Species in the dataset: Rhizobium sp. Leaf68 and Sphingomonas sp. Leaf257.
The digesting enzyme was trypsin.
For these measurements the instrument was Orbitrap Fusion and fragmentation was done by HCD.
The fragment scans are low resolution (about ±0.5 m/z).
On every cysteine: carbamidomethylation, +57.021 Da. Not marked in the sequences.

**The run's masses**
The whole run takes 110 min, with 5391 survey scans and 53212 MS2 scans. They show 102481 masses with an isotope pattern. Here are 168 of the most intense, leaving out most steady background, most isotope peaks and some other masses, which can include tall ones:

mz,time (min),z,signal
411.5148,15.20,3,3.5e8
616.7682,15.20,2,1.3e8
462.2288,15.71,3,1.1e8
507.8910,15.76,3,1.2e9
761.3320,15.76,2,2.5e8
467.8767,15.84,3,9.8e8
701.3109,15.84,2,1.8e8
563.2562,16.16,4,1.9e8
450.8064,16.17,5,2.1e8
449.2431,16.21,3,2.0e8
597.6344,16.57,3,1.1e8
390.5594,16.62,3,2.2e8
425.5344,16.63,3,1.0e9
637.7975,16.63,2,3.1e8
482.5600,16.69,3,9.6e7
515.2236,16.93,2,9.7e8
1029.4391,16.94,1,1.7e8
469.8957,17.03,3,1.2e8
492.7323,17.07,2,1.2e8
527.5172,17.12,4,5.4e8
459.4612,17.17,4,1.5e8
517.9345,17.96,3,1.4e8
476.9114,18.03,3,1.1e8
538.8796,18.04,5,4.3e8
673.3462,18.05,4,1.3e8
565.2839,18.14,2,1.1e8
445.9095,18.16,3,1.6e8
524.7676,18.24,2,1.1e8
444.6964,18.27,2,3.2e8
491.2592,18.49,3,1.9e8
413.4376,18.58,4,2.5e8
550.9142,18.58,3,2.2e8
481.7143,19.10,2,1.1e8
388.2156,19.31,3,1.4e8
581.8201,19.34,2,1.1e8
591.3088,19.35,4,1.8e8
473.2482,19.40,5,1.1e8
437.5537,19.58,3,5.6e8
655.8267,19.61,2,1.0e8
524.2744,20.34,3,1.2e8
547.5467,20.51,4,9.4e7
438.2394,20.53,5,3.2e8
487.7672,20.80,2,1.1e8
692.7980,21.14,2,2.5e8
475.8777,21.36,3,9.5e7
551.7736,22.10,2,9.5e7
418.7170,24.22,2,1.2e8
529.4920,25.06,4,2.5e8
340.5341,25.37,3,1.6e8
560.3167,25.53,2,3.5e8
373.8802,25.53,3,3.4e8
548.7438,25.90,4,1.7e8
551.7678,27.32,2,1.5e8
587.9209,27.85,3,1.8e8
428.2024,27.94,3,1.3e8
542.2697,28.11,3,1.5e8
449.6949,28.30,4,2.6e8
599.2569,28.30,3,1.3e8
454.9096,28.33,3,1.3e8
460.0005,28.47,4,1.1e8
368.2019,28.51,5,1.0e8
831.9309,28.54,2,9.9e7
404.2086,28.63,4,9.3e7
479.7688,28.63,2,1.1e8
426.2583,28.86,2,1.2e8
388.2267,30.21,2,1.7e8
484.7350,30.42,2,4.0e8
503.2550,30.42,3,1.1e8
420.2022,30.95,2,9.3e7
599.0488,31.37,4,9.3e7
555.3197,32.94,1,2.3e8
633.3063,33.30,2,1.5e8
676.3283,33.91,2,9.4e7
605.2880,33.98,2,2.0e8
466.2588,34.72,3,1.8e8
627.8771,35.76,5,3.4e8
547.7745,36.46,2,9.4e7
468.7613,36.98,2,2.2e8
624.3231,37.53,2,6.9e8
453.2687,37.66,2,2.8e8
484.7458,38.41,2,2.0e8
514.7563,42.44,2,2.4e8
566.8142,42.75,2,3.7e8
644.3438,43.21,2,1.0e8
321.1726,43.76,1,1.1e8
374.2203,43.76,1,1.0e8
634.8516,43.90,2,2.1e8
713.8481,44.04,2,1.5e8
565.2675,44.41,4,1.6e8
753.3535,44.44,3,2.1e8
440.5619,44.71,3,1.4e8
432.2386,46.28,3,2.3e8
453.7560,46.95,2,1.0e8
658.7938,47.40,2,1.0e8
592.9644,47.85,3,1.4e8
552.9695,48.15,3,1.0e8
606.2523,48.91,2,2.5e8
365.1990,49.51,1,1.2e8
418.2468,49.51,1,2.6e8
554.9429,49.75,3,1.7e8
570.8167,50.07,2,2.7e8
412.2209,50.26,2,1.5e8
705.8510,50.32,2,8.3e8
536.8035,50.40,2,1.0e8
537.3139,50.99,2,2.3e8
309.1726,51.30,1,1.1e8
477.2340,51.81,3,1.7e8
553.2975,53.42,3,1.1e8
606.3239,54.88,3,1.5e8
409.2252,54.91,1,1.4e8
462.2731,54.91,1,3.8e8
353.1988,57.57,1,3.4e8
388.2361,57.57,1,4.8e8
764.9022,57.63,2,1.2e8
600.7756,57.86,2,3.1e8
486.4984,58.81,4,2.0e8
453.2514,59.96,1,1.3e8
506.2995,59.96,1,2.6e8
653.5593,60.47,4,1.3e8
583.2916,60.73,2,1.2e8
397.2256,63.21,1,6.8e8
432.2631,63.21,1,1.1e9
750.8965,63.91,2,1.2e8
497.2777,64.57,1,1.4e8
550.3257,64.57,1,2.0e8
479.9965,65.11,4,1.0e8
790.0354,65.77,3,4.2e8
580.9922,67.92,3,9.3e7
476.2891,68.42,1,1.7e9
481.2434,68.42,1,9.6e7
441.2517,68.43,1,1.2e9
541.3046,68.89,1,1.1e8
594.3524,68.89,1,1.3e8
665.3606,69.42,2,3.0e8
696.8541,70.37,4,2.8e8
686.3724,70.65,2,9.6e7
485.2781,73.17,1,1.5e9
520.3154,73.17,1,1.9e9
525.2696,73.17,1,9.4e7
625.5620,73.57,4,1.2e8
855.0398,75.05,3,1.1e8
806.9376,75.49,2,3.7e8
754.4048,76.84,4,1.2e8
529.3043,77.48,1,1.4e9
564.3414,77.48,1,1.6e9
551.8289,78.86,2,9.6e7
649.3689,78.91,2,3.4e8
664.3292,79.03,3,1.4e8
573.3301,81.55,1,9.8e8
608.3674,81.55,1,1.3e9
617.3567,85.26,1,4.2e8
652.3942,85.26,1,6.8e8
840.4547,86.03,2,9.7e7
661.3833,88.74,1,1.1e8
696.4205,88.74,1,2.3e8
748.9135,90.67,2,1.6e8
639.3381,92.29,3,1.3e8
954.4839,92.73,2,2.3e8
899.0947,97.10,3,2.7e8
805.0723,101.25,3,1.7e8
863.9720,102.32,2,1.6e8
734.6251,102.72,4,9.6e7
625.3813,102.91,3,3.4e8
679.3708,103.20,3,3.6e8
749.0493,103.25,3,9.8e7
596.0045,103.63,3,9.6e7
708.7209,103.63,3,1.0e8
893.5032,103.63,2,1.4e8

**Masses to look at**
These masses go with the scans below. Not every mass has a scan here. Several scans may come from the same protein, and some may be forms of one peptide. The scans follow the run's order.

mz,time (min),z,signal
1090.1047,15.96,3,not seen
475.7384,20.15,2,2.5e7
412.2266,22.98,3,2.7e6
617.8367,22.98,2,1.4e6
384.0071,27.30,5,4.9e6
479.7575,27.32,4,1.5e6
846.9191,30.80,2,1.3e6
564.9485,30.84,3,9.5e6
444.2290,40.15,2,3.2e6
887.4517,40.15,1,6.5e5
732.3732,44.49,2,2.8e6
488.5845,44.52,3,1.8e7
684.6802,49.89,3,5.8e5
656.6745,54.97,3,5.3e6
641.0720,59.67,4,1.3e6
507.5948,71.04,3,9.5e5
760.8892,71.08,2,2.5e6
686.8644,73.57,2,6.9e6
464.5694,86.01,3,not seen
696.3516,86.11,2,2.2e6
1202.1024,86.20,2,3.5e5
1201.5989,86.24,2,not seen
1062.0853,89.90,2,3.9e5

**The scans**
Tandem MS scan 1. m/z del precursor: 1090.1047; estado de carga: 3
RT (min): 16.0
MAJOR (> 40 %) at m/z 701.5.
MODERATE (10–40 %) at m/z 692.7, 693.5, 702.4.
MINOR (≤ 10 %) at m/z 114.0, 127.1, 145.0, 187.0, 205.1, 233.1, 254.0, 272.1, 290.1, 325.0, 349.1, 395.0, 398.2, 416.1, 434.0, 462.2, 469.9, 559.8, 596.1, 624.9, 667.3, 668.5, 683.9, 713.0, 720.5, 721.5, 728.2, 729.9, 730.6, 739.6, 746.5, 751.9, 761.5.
Match: unknown

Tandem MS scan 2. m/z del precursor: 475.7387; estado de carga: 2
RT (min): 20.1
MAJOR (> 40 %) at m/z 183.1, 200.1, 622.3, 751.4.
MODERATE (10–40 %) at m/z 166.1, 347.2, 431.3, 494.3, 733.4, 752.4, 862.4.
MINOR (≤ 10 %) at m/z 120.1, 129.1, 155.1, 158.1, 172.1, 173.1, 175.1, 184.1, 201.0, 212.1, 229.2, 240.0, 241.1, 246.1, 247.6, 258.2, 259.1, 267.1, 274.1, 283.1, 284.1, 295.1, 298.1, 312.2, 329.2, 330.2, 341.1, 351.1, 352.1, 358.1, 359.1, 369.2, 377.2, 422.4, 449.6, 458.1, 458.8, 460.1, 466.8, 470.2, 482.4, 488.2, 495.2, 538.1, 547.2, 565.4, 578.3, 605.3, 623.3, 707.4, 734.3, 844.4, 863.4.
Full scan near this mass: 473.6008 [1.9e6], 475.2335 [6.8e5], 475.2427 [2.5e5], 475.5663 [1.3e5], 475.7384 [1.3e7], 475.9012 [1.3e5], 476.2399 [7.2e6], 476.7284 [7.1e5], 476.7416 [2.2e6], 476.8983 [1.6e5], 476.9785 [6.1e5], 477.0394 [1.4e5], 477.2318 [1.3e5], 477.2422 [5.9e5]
Match: no confident match

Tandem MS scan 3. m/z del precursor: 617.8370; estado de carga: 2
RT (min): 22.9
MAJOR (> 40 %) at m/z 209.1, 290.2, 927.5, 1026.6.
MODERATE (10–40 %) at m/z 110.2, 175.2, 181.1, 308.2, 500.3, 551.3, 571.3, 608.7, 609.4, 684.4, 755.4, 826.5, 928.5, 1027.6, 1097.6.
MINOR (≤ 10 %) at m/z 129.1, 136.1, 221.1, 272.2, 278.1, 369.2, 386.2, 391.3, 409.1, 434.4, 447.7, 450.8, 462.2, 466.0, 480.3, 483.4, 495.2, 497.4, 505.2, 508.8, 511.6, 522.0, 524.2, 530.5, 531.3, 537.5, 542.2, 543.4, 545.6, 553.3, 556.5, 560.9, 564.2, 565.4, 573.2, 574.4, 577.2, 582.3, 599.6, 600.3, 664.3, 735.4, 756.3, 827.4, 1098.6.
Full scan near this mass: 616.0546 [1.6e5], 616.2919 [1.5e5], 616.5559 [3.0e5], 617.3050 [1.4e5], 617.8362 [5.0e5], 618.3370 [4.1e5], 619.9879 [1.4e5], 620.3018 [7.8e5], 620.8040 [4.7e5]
Match: HAVTAALANPNR
Reliability: 99%
Source protein: RNA methyltransferase (NS258_03320, A0A147JBH4, Sphingomonas sanguinis)
Peak assignments: b2 209.1; y10 1026.6; y9 927.5; b3-H2O 290.2; y7 755.4; prec-H2O^2+ 608.7; a2 181.1; b3 308.2; y8 826.5; y6 684.4; y11 1097.6; y9 iso1 928.5; y10 iso1 1027.6; y5 571.3; y1 175.2; y4 500.3; b6 551.3; y3 386.2; b4-H2O 391.3; y7 iso1 756.3; y8 iso1 827.4; b4 409.1; b5 480.3; b8 735.4; y5-H2O 553.3; b7 664.3; y2-NH3 272.2; y3-NH3 369.2; y11 iso1 1098.6

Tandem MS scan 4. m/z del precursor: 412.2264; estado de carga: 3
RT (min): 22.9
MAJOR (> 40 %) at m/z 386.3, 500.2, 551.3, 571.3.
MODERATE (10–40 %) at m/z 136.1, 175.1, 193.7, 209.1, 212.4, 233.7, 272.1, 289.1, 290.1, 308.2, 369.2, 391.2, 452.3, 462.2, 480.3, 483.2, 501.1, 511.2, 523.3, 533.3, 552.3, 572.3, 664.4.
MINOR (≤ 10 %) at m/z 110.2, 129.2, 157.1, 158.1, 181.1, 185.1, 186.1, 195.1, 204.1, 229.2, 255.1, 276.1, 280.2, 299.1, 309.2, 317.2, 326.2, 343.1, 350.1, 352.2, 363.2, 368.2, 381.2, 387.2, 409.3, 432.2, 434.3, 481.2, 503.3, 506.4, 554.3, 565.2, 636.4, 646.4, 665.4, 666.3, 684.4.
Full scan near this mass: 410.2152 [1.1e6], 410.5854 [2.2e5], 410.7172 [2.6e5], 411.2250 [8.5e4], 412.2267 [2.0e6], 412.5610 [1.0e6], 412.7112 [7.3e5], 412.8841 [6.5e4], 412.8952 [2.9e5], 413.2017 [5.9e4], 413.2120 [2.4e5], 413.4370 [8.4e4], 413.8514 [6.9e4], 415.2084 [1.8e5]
The same neutral mass as scan 3, at another charge and at about the same time. Shared peaks include that scan's b5, b6, b7, y1, y3, y4, y5 and y6.
Match: HAVTAALANPNR
Reliability: 99%
Source protein: RNA methyltransferase (NS258_03320, A0A147JBH4, Sphingomonas sanguinis)
Peak assignments: b6 551.3; y3 386.3; y5 571.3; y4 500.2; y1 175.1; b5 480.3; b2 209.1; a5 452.3; y3-NH3 369.2; b6 iso1 552.3; y2-NH3 272.1; b7 664.4; y4-NH3 483.2; y5 iso1 572.3; y3^2+ 193.7; b5-H2O 462.2; b3 308.2; y4 iso1 501.1; b3-H2O 290.1; y2 289.1; b4-H2O 391.2; y3 iso1 387.2; a4 381.2; y6 684.4; b5 iso1 481.2; y1-H2O 157.1; b4 409.3; y5-NH3 554.3; a3 280.2; b7 iso1 665.4; b6^2+ 276.1; b7-H2O 646.4; a2 181.1

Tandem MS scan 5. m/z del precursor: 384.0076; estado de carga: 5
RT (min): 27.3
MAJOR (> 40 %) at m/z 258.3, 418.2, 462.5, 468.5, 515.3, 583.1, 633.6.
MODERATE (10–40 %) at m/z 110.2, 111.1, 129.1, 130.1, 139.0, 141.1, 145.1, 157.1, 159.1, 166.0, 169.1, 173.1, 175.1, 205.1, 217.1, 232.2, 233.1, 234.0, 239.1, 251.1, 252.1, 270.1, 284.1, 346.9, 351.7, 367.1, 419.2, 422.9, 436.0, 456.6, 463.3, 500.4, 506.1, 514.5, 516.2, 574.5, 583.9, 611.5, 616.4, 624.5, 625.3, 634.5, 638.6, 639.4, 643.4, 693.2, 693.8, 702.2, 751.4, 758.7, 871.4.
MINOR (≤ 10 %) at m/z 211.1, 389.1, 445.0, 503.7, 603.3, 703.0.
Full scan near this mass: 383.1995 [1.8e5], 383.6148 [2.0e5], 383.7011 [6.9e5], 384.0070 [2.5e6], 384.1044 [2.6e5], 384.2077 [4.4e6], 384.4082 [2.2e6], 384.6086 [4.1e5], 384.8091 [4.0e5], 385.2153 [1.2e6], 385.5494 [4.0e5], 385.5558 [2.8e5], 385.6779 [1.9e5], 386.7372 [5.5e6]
Match: PATMLHTHRVEKPWGR
Reliability: 99%
Source protein: a variant or close relative of Phosphoheptose isomerase (HKX05_04610, A0A7Y7QWL3, Sphingomonas sanguinis)
Peak assignments: y10^2+ 633.6; y4 515.3; y4^2+ 258.3; y3 418.2; y11^3+ 468.5; y9^2+ 583.1; imm. H 110.2; y1-H2O 157.1; y2 232.2; y11^2+ 702.2; b3 270.1; y1 175.1; y4 iso1 516.2; b2 169.1; a2 141.1; y8^2+ or b9-H2O^2+ 514.5; y3 iso1 419.2; y5 643.4; imm. W 159.1

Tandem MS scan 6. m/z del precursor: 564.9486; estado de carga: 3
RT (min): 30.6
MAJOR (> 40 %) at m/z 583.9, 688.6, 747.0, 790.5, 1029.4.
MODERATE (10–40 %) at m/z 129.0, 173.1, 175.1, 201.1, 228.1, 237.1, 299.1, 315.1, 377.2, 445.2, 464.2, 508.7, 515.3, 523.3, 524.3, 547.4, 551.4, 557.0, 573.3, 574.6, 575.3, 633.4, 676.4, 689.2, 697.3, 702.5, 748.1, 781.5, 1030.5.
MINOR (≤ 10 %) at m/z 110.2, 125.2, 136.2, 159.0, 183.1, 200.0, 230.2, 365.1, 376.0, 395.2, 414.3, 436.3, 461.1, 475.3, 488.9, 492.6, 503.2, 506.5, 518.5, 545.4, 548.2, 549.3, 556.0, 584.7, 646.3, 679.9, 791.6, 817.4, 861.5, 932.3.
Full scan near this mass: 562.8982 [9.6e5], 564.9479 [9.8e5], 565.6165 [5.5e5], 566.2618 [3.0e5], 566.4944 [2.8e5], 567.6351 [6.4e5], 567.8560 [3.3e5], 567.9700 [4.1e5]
Match: LSVQVHPDDEQAQAR
Reliability: 99%
Source protein: Phosphoheptose isomerase (HKX05_04610, A0A7Y7QWL3, Sphingomonas sanguinis)
Peak assignments: y9 1029.4; y14^2+ 790.5; y13^2+ 747.0; y10^2+ 583.9; y9 iso1 1030.5; b2 201.1; a2 173.1; y12^2+ 697.3; y9^2+ 515.3; y4 445.2; y5 573.3; y11^2+ 633.4; y1 175.1; y14-H2O^2+ 781.5; b2-H2O 183.1; y7 817.4; b6-H2O 646.3; y8 932.3

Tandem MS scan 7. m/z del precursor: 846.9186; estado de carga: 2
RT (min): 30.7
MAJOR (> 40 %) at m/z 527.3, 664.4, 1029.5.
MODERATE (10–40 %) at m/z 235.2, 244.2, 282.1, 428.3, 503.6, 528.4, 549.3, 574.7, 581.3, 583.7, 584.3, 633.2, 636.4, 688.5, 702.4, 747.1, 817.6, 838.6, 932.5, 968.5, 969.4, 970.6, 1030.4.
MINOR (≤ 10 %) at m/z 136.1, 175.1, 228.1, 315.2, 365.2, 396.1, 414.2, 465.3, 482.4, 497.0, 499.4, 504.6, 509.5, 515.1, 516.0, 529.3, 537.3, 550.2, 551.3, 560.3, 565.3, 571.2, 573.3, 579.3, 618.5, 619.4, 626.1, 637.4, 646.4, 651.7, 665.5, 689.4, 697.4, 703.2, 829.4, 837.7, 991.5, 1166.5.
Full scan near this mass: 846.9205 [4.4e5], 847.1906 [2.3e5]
The same neutral mass as scan 6, in a different charge state and at about the same time. The peaks in common include that scan's y1, y5, y8, y9, y11^2+, y12^2+ and y13^2+.
Match: LSVQVHPDDEQAQAR
Reliability: 99%
Source protein: Phosphoheptose isomerase (HKX05_04610, A0A7Y7QWL3, Sphingomonas sanguinis)
Peak assignments: y9 1029.5; b5 527.3; b6 664.4; y9 iso1 1030.4; a6 636.4; b5 iso1 528.4; b4 428.3; y13^2+ 747.1; y12-H2O^2+ 688.5; b3-H2O 282.1; y8 932.5; y6 702.4; y11^2+ 633.2; y1 175.1; y2-H2O 228.1; y10 1166.5; b6-H2O 646.4; b6 iso1 665.5; y5 573.3; b5-H2O 509.5; b9 991.5; y12^2+ 697.4; a5 499.4; y6 iso1 703.2

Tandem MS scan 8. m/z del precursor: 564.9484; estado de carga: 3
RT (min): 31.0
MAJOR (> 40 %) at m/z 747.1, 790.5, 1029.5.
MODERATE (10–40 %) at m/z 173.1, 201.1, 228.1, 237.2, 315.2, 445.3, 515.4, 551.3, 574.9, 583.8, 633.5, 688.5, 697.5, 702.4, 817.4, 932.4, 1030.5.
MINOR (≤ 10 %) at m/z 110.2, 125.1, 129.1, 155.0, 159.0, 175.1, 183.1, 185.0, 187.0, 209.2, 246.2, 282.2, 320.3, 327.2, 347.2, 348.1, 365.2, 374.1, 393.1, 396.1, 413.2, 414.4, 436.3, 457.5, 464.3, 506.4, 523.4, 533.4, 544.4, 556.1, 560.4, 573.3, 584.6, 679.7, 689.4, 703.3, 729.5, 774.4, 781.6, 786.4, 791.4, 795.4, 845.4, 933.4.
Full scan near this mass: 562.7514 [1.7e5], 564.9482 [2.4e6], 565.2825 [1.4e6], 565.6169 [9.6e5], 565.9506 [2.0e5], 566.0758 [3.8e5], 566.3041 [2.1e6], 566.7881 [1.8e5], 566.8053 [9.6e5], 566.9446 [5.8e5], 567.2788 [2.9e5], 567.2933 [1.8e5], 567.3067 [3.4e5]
Same precursor as scan 6 and at about the same time. Recurring here: scan 6's y8, y9, y9^2+, y10^2+, y11^2+, y12^2+, y13^2+ and y14^2+.
Match: LSVQVHPDDEQAQAR
Reliability: 99%
Source protein: Phosphoheptose isomerase (HKX05_04610, A0A7Y7QWL3, Sphingomonas sanguinis)
Peak assignments: y9 1029.5; y14^2+ 790.5; y13^2+ 747.1; y9^2+ 515.4; y10^2+ 583.8; y12-H2O^2+ 688.5; y10-H2O^2+ 574.9; y9 iso1 1030.5; a2 173.1; b2 201.1; y11^2+ 633.5; y8 932.4; y4 445.3; y6 702.4; y7 817.4; y2-H2O 228.1; y12^2+ 697.5; y5 573.3; y9-H2O^2+ 506.4; imm. H 110.2; y14-H2O^2+ 781.6; y1 175.1; y2 246.2; y3 374.1; b2-H2O 183.1; y6 iso1 703.3; b3-H2O 282.2; y8 iso1 933.4

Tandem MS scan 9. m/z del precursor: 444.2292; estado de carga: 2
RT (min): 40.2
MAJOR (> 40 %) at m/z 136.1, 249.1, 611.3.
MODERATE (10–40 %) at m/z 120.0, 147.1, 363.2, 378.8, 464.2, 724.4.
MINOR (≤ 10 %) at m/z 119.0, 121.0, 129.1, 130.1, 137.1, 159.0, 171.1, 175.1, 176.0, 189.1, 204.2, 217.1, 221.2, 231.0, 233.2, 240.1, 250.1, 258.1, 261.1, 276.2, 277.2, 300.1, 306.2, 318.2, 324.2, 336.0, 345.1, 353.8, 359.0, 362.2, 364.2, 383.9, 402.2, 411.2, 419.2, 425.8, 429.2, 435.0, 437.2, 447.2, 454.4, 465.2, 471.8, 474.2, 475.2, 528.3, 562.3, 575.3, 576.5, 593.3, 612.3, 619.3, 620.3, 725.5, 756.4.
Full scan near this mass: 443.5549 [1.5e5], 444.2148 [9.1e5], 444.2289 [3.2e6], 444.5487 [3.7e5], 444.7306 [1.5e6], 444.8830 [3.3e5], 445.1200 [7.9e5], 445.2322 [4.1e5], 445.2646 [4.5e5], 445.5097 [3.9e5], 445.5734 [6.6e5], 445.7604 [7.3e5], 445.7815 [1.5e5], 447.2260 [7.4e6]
Match: YLFTSEK
Reliability: 99%
Source protein: Phosphoheptose isomerase (HKX05_04610, A0A7Y7QWL3, Sphingomonas sanguinis)
Peak assignments: a2 249.1; y5 611.3; imm. F 120.0; y3 363.2; y4 464.2; y6 724.4; y1 147.1; b2 277.2; y1-H2O 129.1; y5-H2O 593.3; y2 276.2; y2-H2O 258.1; y4 iso1 465.2; y4-NH3 447.2; y3-H2O 345.1; y3 iso1 364.2; y6 iso1 725.5

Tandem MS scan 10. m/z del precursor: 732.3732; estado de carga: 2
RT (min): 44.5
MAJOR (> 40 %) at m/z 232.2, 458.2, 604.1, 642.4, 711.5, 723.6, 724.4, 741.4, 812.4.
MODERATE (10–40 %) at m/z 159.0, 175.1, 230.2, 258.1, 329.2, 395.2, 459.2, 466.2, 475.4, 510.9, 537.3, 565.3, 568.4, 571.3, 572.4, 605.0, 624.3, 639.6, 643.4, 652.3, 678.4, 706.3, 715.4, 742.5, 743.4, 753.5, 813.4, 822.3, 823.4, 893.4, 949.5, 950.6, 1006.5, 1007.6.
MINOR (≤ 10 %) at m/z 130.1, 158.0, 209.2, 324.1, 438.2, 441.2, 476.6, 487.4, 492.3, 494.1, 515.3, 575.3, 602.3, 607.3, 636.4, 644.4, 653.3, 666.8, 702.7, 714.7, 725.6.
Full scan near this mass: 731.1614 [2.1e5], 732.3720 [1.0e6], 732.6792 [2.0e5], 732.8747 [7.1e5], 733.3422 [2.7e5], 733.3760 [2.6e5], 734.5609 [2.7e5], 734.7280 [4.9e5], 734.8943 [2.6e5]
Match: WAAGEHAVALPEGR
Reliability: 99%
Source protein: Phosphoheptose isomerase (HKX05_04610, A0A7Y7QWL3, Sphingomonas sanguinis)
Peak assignments: y4 458.2; prec-H2O^2+ 723.6; y6 642.4; y7 741.4; y8 812.4; y12^2+ 604.1; y2 232.2; y9^2+ 475.4; y13^2+ 639.6; y8 iso1 813.4; y9 949.5; y5 571.3; y6 iso1 643.4; b2 258.1; y7 iso1 742.5; y9 iso1 950.6; y11^2+ 568.4; y4 iso1 459.2; b6 652.3; y1 175.1; b10 1006.5; b3 329.2; a2 230.2; b8 822.3; b9 893.4; a6 or y6-H2O 624.3; b5 515.3; a5 487.4; y4-NH3 441.2; b9-H2O^2+ 438.2; b6 iso1 653.3

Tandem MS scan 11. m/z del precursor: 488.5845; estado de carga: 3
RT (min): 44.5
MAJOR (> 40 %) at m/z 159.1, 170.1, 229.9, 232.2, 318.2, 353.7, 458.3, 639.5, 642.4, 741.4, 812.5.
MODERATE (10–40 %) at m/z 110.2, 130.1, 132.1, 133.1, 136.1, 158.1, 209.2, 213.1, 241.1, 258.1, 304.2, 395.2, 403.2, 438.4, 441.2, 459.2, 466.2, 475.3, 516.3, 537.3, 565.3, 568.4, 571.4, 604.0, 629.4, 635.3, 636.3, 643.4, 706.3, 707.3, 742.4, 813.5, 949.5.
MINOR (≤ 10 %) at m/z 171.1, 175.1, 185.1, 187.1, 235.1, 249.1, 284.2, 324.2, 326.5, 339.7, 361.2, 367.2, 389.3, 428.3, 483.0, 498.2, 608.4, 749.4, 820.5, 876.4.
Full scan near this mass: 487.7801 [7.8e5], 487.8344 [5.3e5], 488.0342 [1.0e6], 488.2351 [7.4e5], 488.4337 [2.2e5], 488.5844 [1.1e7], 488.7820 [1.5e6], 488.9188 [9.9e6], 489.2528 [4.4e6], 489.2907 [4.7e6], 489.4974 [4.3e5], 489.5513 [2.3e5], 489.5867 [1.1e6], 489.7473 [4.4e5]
Same neutral mass as scan 10, at another charge and at about the same time. Shared peaks include scan 10's y6, y7, y8, y9, y9^2+, y11^2+, y12^2+ and y13^2+.
Match: WAAGEHAVALPEGR
Reliability: 99%
Source protein: Phosphoheptose isomerase (HKX05_04610, A0A7Y7QWL3, Sphingomonas sanguinis)
Peak assignments: y6 642.4; y4 458.3; y7 741.4; imm. W 159.1; y8 812.5; y13^2+ 639.5; y2 232.2; y4^2+ 229.9; y12^2+ 604.0; y5 571.4; y9^2+ 475.3; b9-H2O^2+ 438.4; y7 iso1 742.4; y1-NH3 158.1; b13-H2O^2+ 636.3; y8 iso1 813.5; y6 iso1 643.4; y4-NH3 441.2; b2 258.1; imm. H 110.2; y4 iso1 459.2; y11^2+ 568.4; y9 949.5; y1 175.1; prec-H2O^3+ 483.0; y3 361.2

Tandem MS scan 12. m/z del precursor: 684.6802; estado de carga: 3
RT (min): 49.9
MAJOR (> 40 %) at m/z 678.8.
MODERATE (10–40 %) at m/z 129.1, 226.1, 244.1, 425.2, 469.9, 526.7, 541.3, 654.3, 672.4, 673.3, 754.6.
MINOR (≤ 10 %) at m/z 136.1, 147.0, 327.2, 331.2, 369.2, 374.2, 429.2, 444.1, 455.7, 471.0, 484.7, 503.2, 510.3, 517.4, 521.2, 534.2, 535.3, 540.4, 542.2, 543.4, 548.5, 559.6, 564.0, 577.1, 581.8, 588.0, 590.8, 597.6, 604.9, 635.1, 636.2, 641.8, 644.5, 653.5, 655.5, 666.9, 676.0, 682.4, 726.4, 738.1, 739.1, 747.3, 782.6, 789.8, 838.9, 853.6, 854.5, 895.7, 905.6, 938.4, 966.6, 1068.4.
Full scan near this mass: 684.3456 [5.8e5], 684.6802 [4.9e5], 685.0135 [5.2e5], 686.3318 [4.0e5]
Match: QNTEAHCDELAKLPISPK isolated at M+1
Reliability: 99%
Source protein: a variant or close relative of RNA methyltransferase (NS258_03320, A0A147JBH4, Sphingomonas sanguinis)
Peak assignments: y5 541.3; y2 244.1; y1-H2O 129.1; y13^2+ 754.6; y6 654.3; b2-NH3 or y2-H2O 226.1; y3 331.2; y8 853.6; y7 782.6; y10^2+ 548.5; y14^2+ 789.8; y6 iso1 655.5; y9 966.6; y1 147.0; b3-NH3 327.2; y5 iso1 542.2; b8-H2O 938.4

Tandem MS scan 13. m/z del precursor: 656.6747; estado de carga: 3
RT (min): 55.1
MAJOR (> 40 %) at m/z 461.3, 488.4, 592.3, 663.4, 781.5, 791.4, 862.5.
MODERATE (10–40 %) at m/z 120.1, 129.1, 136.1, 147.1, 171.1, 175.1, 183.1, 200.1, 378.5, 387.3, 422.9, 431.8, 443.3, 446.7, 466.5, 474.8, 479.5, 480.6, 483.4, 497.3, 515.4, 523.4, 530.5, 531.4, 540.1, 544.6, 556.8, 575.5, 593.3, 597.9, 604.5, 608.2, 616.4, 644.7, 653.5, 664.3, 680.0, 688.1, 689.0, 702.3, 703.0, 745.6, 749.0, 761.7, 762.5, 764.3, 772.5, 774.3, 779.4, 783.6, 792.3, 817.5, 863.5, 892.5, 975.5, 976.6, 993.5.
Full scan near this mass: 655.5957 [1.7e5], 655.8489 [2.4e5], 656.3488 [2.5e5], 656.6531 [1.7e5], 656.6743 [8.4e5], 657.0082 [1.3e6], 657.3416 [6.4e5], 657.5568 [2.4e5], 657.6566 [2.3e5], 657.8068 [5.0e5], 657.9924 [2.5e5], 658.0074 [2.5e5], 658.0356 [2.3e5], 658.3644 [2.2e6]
Match: IGLTGHANQTLAQAMGTQR
Reliability: 99%
Source protein: RNA methyltransferase (NS258_03320, A0A147JBH4, Sphingomonas sanguinis)
Peak assignments: y6 663.4; y5 592.3; y8 862.5; y4 461.3; y9^2+ 488.4; y7 791.4; b10^2+ 497.3; y9 975.5; y6 iso1 664.3; b10 993.5; y8^2+ 431.8; y1 175.1; b14^2+ 689.0; y8 iso1 863.5; y7 iso1 792.3; b9^2+ 446.7; y9 iso1 976.6; y5 iso1 593.3; b2 171.1; b8 or y14^2+ 764.3; b13^2+ 653.5; b15-H2O^2+ 745.6; b9 892.5; y4-H2O 443.3; b14-H2O^2+ 680.0

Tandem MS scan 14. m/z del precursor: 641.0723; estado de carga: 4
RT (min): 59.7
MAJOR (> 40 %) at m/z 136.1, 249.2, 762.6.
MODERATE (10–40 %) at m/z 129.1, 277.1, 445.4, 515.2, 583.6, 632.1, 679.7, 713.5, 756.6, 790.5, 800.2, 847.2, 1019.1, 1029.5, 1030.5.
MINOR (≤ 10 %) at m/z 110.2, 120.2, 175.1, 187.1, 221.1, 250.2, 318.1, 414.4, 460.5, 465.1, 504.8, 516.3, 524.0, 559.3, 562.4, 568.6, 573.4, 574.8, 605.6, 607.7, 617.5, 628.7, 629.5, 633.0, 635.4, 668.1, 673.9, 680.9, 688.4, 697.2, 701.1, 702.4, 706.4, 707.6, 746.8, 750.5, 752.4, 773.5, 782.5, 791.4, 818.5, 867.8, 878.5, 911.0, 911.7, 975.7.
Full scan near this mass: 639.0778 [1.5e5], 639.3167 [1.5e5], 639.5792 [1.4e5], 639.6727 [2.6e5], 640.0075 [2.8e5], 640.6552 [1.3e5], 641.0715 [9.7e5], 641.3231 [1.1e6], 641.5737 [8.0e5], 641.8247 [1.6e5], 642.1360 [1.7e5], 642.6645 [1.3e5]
Relative to scan 6, this peptide measures about 868.44 Da heavier. The peaks in common include scan 6's y1, y4, y5, y9, y9^2+, y10^2+, y13^2+ and y14^2+.
Match: YLFTSEKLSVQVHPDDEQAQAR
Reliability: 99%
Source protein: Phosphoheptose isomerase (HKX05_04610, A0A7Y7QWL3, Sphingomonas sanguinis)
Peak assignments: y20^3+ 762.6; a2 249.2; imm. Y 136.1; y9 1029.5; y15^2+ 847.2; y21^3+ or y7-NH3 800.2; y19^3+ or a6 713.5; y18^3+ 679.7; y9 iso1 1030.5; y14^2+ 790.5; b2 277.1; y18^2+ 1019.1; y9^2+ 515.2; y10^2+ 583.6; y4 445.4; y16^2+ 911.0; imm. F 120.2; y6 702.4; y16^3+ 607.7; y1 175.1; y13^2+ 746.8; y17^2+ 975.7; imm. H 110.2; y5 573.4

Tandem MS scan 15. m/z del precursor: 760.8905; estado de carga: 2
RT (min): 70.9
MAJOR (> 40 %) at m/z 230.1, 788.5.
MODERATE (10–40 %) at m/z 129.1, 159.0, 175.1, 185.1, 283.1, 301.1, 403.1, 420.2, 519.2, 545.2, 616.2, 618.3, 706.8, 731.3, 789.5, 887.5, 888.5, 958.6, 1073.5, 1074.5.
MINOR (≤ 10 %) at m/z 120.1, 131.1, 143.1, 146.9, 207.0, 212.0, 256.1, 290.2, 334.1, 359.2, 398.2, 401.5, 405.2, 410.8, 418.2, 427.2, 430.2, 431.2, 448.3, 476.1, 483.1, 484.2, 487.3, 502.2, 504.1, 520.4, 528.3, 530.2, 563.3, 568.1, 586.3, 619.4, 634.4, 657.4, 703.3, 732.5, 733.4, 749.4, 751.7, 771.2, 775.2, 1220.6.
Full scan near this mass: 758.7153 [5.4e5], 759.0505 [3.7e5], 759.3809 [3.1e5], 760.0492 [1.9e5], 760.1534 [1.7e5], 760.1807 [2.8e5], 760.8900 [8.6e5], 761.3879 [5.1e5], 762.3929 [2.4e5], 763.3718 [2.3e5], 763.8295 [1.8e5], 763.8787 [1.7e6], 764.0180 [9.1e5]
Match: SAAAFDAVGIVTQDR
Reliability: 99%
Source protein: RNA methyltransferase (NS258_03320, A0A147JBH4, Sphingomonas sanguinis)
Peak assignments: y7 788.5; b3 230.1; y5 618.3; b4 301.1; y8 887.5; y7 iso1 789.5; y9 958.6; b2 159.0; y4 519.2; y1 175.1; y10 1073.5; y8 iso1 888.5; b7-H2O 616.2; y6 731.3; a5 420.2; b6-H2O 545.2; b4-H2O 283.1; a2 131.1; b6 563.3; b3-H2O 212.0; b5-NH3 431.2; imm. F 120.1; y5 iso1 619.4; y4 iso1 520.4; y4-NH3 502.2; y2 290.2; y3 418.2; b8 733.4; b5-H2O 430.2; b5 448.3; y6 iso1 732.5; y11 1220.6

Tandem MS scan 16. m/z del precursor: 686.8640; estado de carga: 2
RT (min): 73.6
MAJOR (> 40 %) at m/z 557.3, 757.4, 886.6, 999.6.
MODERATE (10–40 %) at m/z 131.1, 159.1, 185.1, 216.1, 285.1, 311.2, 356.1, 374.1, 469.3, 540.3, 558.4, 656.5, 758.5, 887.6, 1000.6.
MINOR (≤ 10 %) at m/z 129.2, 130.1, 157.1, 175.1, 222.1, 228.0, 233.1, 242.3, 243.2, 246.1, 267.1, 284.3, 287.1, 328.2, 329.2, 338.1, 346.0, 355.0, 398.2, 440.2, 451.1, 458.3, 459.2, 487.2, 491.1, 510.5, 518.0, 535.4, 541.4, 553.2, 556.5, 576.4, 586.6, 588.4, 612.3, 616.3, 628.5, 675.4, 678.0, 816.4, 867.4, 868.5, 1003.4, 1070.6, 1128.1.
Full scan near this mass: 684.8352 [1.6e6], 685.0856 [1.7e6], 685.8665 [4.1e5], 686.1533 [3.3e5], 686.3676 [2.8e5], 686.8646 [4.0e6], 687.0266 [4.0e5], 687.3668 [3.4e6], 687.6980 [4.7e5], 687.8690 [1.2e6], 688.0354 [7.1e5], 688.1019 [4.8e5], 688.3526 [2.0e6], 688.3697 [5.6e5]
Match: SASGALETVPWVR
Reliability: 99%
Source protein: RNA methyltransferase (NS258_03320, A0A147JBH4, Sphingomonas sanguinis)
Peak assignments: y4 557.3; y6 757.4; y7 886.6; y8 999.6; b5-H2O 356.1; y5 656.5; b4-H2O 285.1; y4 iso1 558.4; y7 iso1 887.6; b5 374.1; y6 iso1 758.5; a2 131.1; b6-H2O 469.3; y4-NH3 540.3; y8 iso1 1000.6; y1 175.1; prec-H2O^2+ 678.0; y9 1070.6; b3 246.1; b6 487.2; b7 616.3; b9 816.4; y1-H2O 157.1; b3-H2O 228.0

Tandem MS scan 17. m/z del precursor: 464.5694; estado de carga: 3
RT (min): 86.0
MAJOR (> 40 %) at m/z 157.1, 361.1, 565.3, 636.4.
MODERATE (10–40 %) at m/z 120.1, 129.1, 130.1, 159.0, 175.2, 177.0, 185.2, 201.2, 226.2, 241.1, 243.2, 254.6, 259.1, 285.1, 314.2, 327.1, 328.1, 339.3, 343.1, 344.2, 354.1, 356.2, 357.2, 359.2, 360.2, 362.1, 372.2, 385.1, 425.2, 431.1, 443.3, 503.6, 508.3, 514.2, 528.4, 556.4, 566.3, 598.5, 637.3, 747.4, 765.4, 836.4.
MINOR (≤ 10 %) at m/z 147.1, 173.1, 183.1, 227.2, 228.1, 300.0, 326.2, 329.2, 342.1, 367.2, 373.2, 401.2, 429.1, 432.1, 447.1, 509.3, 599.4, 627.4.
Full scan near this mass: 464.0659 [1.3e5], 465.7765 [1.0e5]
Match: ALEEIAEAGFWR
Reliability: 99%
Source protein: RNA methyltransferase (NS258_03320, A0A147JBH4, Sphingomonas sanguinis)
Peak assignments: y4 565.3; y2 361.1; y5 636.4; a2 or y1-H2O 157.1; b4 443.3; imm. F 120.1; y3 508.3; y1 175.2; b2 185.2; y6 765.4; y2-NH3 344.2; b3 or b6^2+ 314.2; y4 iso1 566.3; y7 836.4; y5 iso1 637.3; imm. W 159.0; y3^2+ 254.6; b5 556.4; a5 528.4; y2 iso1 362.1; b4-H2O 425.2; b6 627.4; y3 iso1 509.3

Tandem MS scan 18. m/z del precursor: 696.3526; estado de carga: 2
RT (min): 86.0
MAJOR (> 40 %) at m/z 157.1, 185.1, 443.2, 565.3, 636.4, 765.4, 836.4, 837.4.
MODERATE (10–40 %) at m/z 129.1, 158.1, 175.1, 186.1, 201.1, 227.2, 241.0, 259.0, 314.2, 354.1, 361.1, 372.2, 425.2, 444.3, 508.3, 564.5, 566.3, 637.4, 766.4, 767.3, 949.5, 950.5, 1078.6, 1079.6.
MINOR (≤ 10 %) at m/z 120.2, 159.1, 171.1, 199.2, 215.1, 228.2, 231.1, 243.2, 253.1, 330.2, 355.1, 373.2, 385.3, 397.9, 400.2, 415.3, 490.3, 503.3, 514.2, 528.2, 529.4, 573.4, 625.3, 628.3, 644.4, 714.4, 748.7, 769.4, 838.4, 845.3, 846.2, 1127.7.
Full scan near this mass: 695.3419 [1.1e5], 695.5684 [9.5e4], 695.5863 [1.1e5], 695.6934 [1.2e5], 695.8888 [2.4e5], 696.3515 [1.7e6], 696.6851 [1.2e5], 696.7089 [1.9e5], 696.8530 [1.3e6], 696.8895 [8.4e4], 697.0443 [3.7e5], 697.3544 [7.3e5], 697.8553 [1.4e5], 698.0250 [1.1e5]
Same neutral mass as scan 17, at another charge and at about the same time. Recurring here: that scan's b4, y1, y2, y3, y4, y5, y6 and y7.
Match: ALEEIAEAGFWR
Reliability: 99%
Source protein: RNA methyltransferase (NS258_03320, A0A147JBH4, Sphingomonas sanguinis)
Peak assignments: y7 836.4; a2 157.1; y7 iso1 837.4; b2 185.1; y5 636.4; y4 565.3; y6 765.4; b4 443.2; y6 iso1 766.4; y5 iso1 637.4; b3 314.2; y8 949.5; y4 iso1 566.3; y3 508.3; b4 iso1 444.3; b4-H2O 425.2; y1 175.1; y2 361.1; y9 1078.6; a5 528.2; a4 415.3; y3-H2O 490.3; imm. F 120.2

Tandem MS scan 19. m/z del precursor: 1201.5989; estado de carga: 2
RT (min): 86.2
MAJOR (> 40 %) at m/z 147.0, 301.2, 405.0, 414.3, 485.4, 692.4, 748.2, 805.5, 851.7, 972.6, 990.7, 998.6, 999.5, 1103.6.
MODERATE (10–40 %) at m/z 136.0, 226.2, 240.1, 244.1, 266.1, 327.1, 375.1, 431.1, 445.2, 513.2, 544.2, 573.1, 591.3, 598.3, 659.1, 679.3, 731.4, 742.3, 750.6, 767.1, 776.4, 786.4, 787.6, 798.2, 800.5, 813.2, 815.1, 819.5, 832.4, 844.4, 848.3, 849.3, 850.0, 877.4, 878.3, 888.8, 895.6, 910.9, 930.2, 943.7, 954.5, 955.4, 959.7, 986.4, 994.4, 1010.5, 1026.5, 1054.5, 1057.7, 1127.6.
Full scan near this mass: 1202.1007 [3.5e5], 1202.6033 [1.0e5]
Match: GKDECWTILTAEPDSTIALGPK
Reliability: 99%
Source protein: Phosphoheptose isomerase (HKX05_04610, A0A7Y7QWL3, Sphingomonas sanguinis)
Peak assignments: y3 or b3 301.2; y4 414.3; y10 998.6; b8 990.7; y1 147.0; b9 1103.6; y5 485.4; y8 786.4; b7 877.4; b6 776.4; y2-H2O 226.2; y2 244.1; y6 598.3; b5-NH3 573.1; y11 1127.6

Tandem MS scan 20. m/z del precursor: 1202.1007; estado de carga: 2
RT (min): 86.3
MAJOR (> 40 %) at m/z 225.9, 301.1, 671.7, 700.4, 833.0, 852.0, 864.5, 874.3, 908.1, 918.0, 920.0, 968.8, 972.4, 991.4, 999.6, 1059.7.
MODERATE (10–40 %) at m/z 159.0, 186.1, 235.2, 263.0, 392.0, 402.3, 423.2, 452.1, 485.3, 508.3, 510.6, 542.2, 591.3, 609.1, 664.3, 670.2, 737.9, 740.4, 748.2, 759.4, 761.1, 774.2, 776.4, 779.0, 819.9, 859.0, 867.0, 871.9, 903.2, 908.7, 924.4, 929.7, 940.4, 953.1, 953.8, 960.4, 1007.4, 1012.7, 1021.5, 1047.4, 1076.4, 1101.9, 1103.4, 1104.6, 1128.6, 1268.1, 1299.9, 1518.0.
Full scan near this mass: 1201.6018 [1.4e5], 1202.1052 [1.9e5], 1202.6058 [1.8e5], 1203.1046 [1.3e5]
Match: unassigned

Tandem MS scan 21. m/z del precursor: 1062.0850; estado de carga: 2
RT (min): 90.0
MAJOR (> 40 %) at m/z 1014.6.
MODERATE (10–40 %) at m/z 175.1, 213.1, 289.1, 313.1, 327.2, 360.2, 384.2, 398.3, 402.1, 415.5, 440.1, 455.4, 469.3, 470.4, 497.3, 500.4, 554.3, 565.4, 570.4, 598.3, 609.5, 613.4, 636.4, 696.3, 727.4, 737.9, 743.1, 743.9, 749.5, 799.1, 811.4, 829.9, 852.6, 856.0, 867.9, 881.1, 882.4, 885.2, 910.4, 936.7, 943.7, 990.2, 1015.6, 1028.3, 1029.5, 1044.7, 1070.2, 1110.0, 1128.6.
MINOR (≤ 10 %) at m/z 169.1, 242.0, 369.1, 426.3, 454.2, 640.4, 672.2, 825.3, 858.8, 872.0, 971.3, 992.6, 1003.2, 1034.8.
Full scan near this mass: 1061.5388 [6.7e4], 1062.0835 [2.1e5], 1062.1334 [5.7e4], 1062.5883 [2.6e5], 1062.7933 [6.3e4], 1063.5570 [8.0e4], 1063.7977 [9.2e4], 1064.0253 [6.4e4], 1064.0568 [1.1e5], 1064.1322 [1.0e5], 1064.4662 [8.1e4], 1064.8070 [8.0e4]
Match: AAVALAGQEAINPPALAYLNR
Reliability: 99%
Source protein: Corrinoid adenosyltransferase (N4G62_04340, A0ABU5LMX0, Sphingomonas sanguinis)
Peak assignments: y9 1014.6; y5 636.4; a5 398.3; y3 402.1; y9 iso1 1015.6; y2 289.1; b6 497.3; b4 313.1; y4 565.4; y10 1128.6; b10 882.4; b9 811.4; b7 554.3; y1 175.1; a6 469.3; y3-H2O 384.2; y6 749.5; b5 426.3; b3 242.0

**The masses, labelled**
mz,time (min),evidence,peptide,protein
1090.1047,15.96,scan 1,no label,-
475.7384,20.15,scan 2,no label,-
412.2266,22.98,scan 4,HAVTAALANPNR,RNA methyltransferase (A0A147JBH4)
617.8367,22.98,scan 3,HAVTAALANPNR,RNA methyltransferase (A0A147JBH4)
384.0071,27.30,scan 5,PATMLHTHRVEKPWGR,a variant or close relative of Phosphoheptose isomerase (A0A7Y7QWL3)
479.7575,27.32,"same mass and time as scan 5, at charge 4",PATMLHTHRVEKPWGR,a variant or close relative of Phosphoheptose isomerase (A0A7Y7QWL3)
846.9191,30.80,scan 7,LSVQVHPDDEQAQAR,Phosphoheptose isomerase (A0A7Y7QWL3)
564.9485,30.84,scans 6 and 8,LSVQVHPDDEQAQAR,Phosphoheptose isomerase (A0A7Y7QWL3)
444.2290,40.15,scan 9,YLFTSEK,Phosphoheptose isomerase (A0A7Y7QWL3)
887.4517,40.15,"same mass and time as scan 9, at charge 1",YLFTSEK,Phosphoheptose isomerase (A0A7Y7QWL3)
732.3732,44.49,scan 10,WAAGEHAVALPEGR,Phosphoheptose isomerase (A0A7Y7QWL3)
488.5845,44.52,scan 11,WAAGEHAVALPEGR,Phosphoheptose isomerase (A0A7Y7QWL3)
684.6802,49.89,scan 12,QNTEAHCDELAKLPISPK isolated at M+1,a variant or close relative of RNA methyltransferase (A0A147JBH4)
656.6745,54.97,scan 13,IGLTGHANQTLAQAMGTQR,RNA methyltransferase (A0A147JBH4)
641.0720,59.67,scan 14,YLFTSEKLSVQVHPDDEQAQAR,Phosphoheptose isomerase (A0A7Y7QWL3)
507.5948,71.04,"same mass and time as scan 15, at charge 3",SAAAFDAVGIVTQDR,RNA methyltransferase (A0A147JBH4)
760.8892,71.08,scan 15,SAAAFDAVGIVTQDR,RNA methyltransferase (A0A147JBH4)
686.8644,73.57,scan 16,SASGALETVPWVR,RNA methyltransferase (A0A147JBH4)
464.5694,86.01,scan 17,ALEEIAEAGFWR,RNA methyltransferase (A0A147JBH4)
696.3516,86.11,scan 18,ALEEIAEAGFWR,RNA methyltransferase (A0A147JBH4)
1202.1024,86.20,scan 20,no label,-
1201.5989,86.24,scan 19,GKDECWTILTAEPDSTIALGPK,Phosphoheptose isomerase (A0A7Y7QWL3)
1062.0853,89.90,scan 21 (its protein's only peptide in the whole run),AAVALAGQEAINPPALAYLNR,Corrinoid adenosyltransferase (A0ABU5LMX0) (rests on one peptide)

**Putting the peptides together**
- Scans 3, 4, 12, 13, 15, 16, 17 and 18: 6 peptides of RNA methyltransferase (NS258_03320, A0A147JBH4, Sphingomonas sanguinis) or of its close relatives.
- Scans 5, 6, 7, 8, 9, 10, 11, 14 and 19: 6 peptides of Phosphoheptose isomerase (HKX05_04610, A0A7Y7QWL3, Sphingomonas sanguinis) or of its close relatives.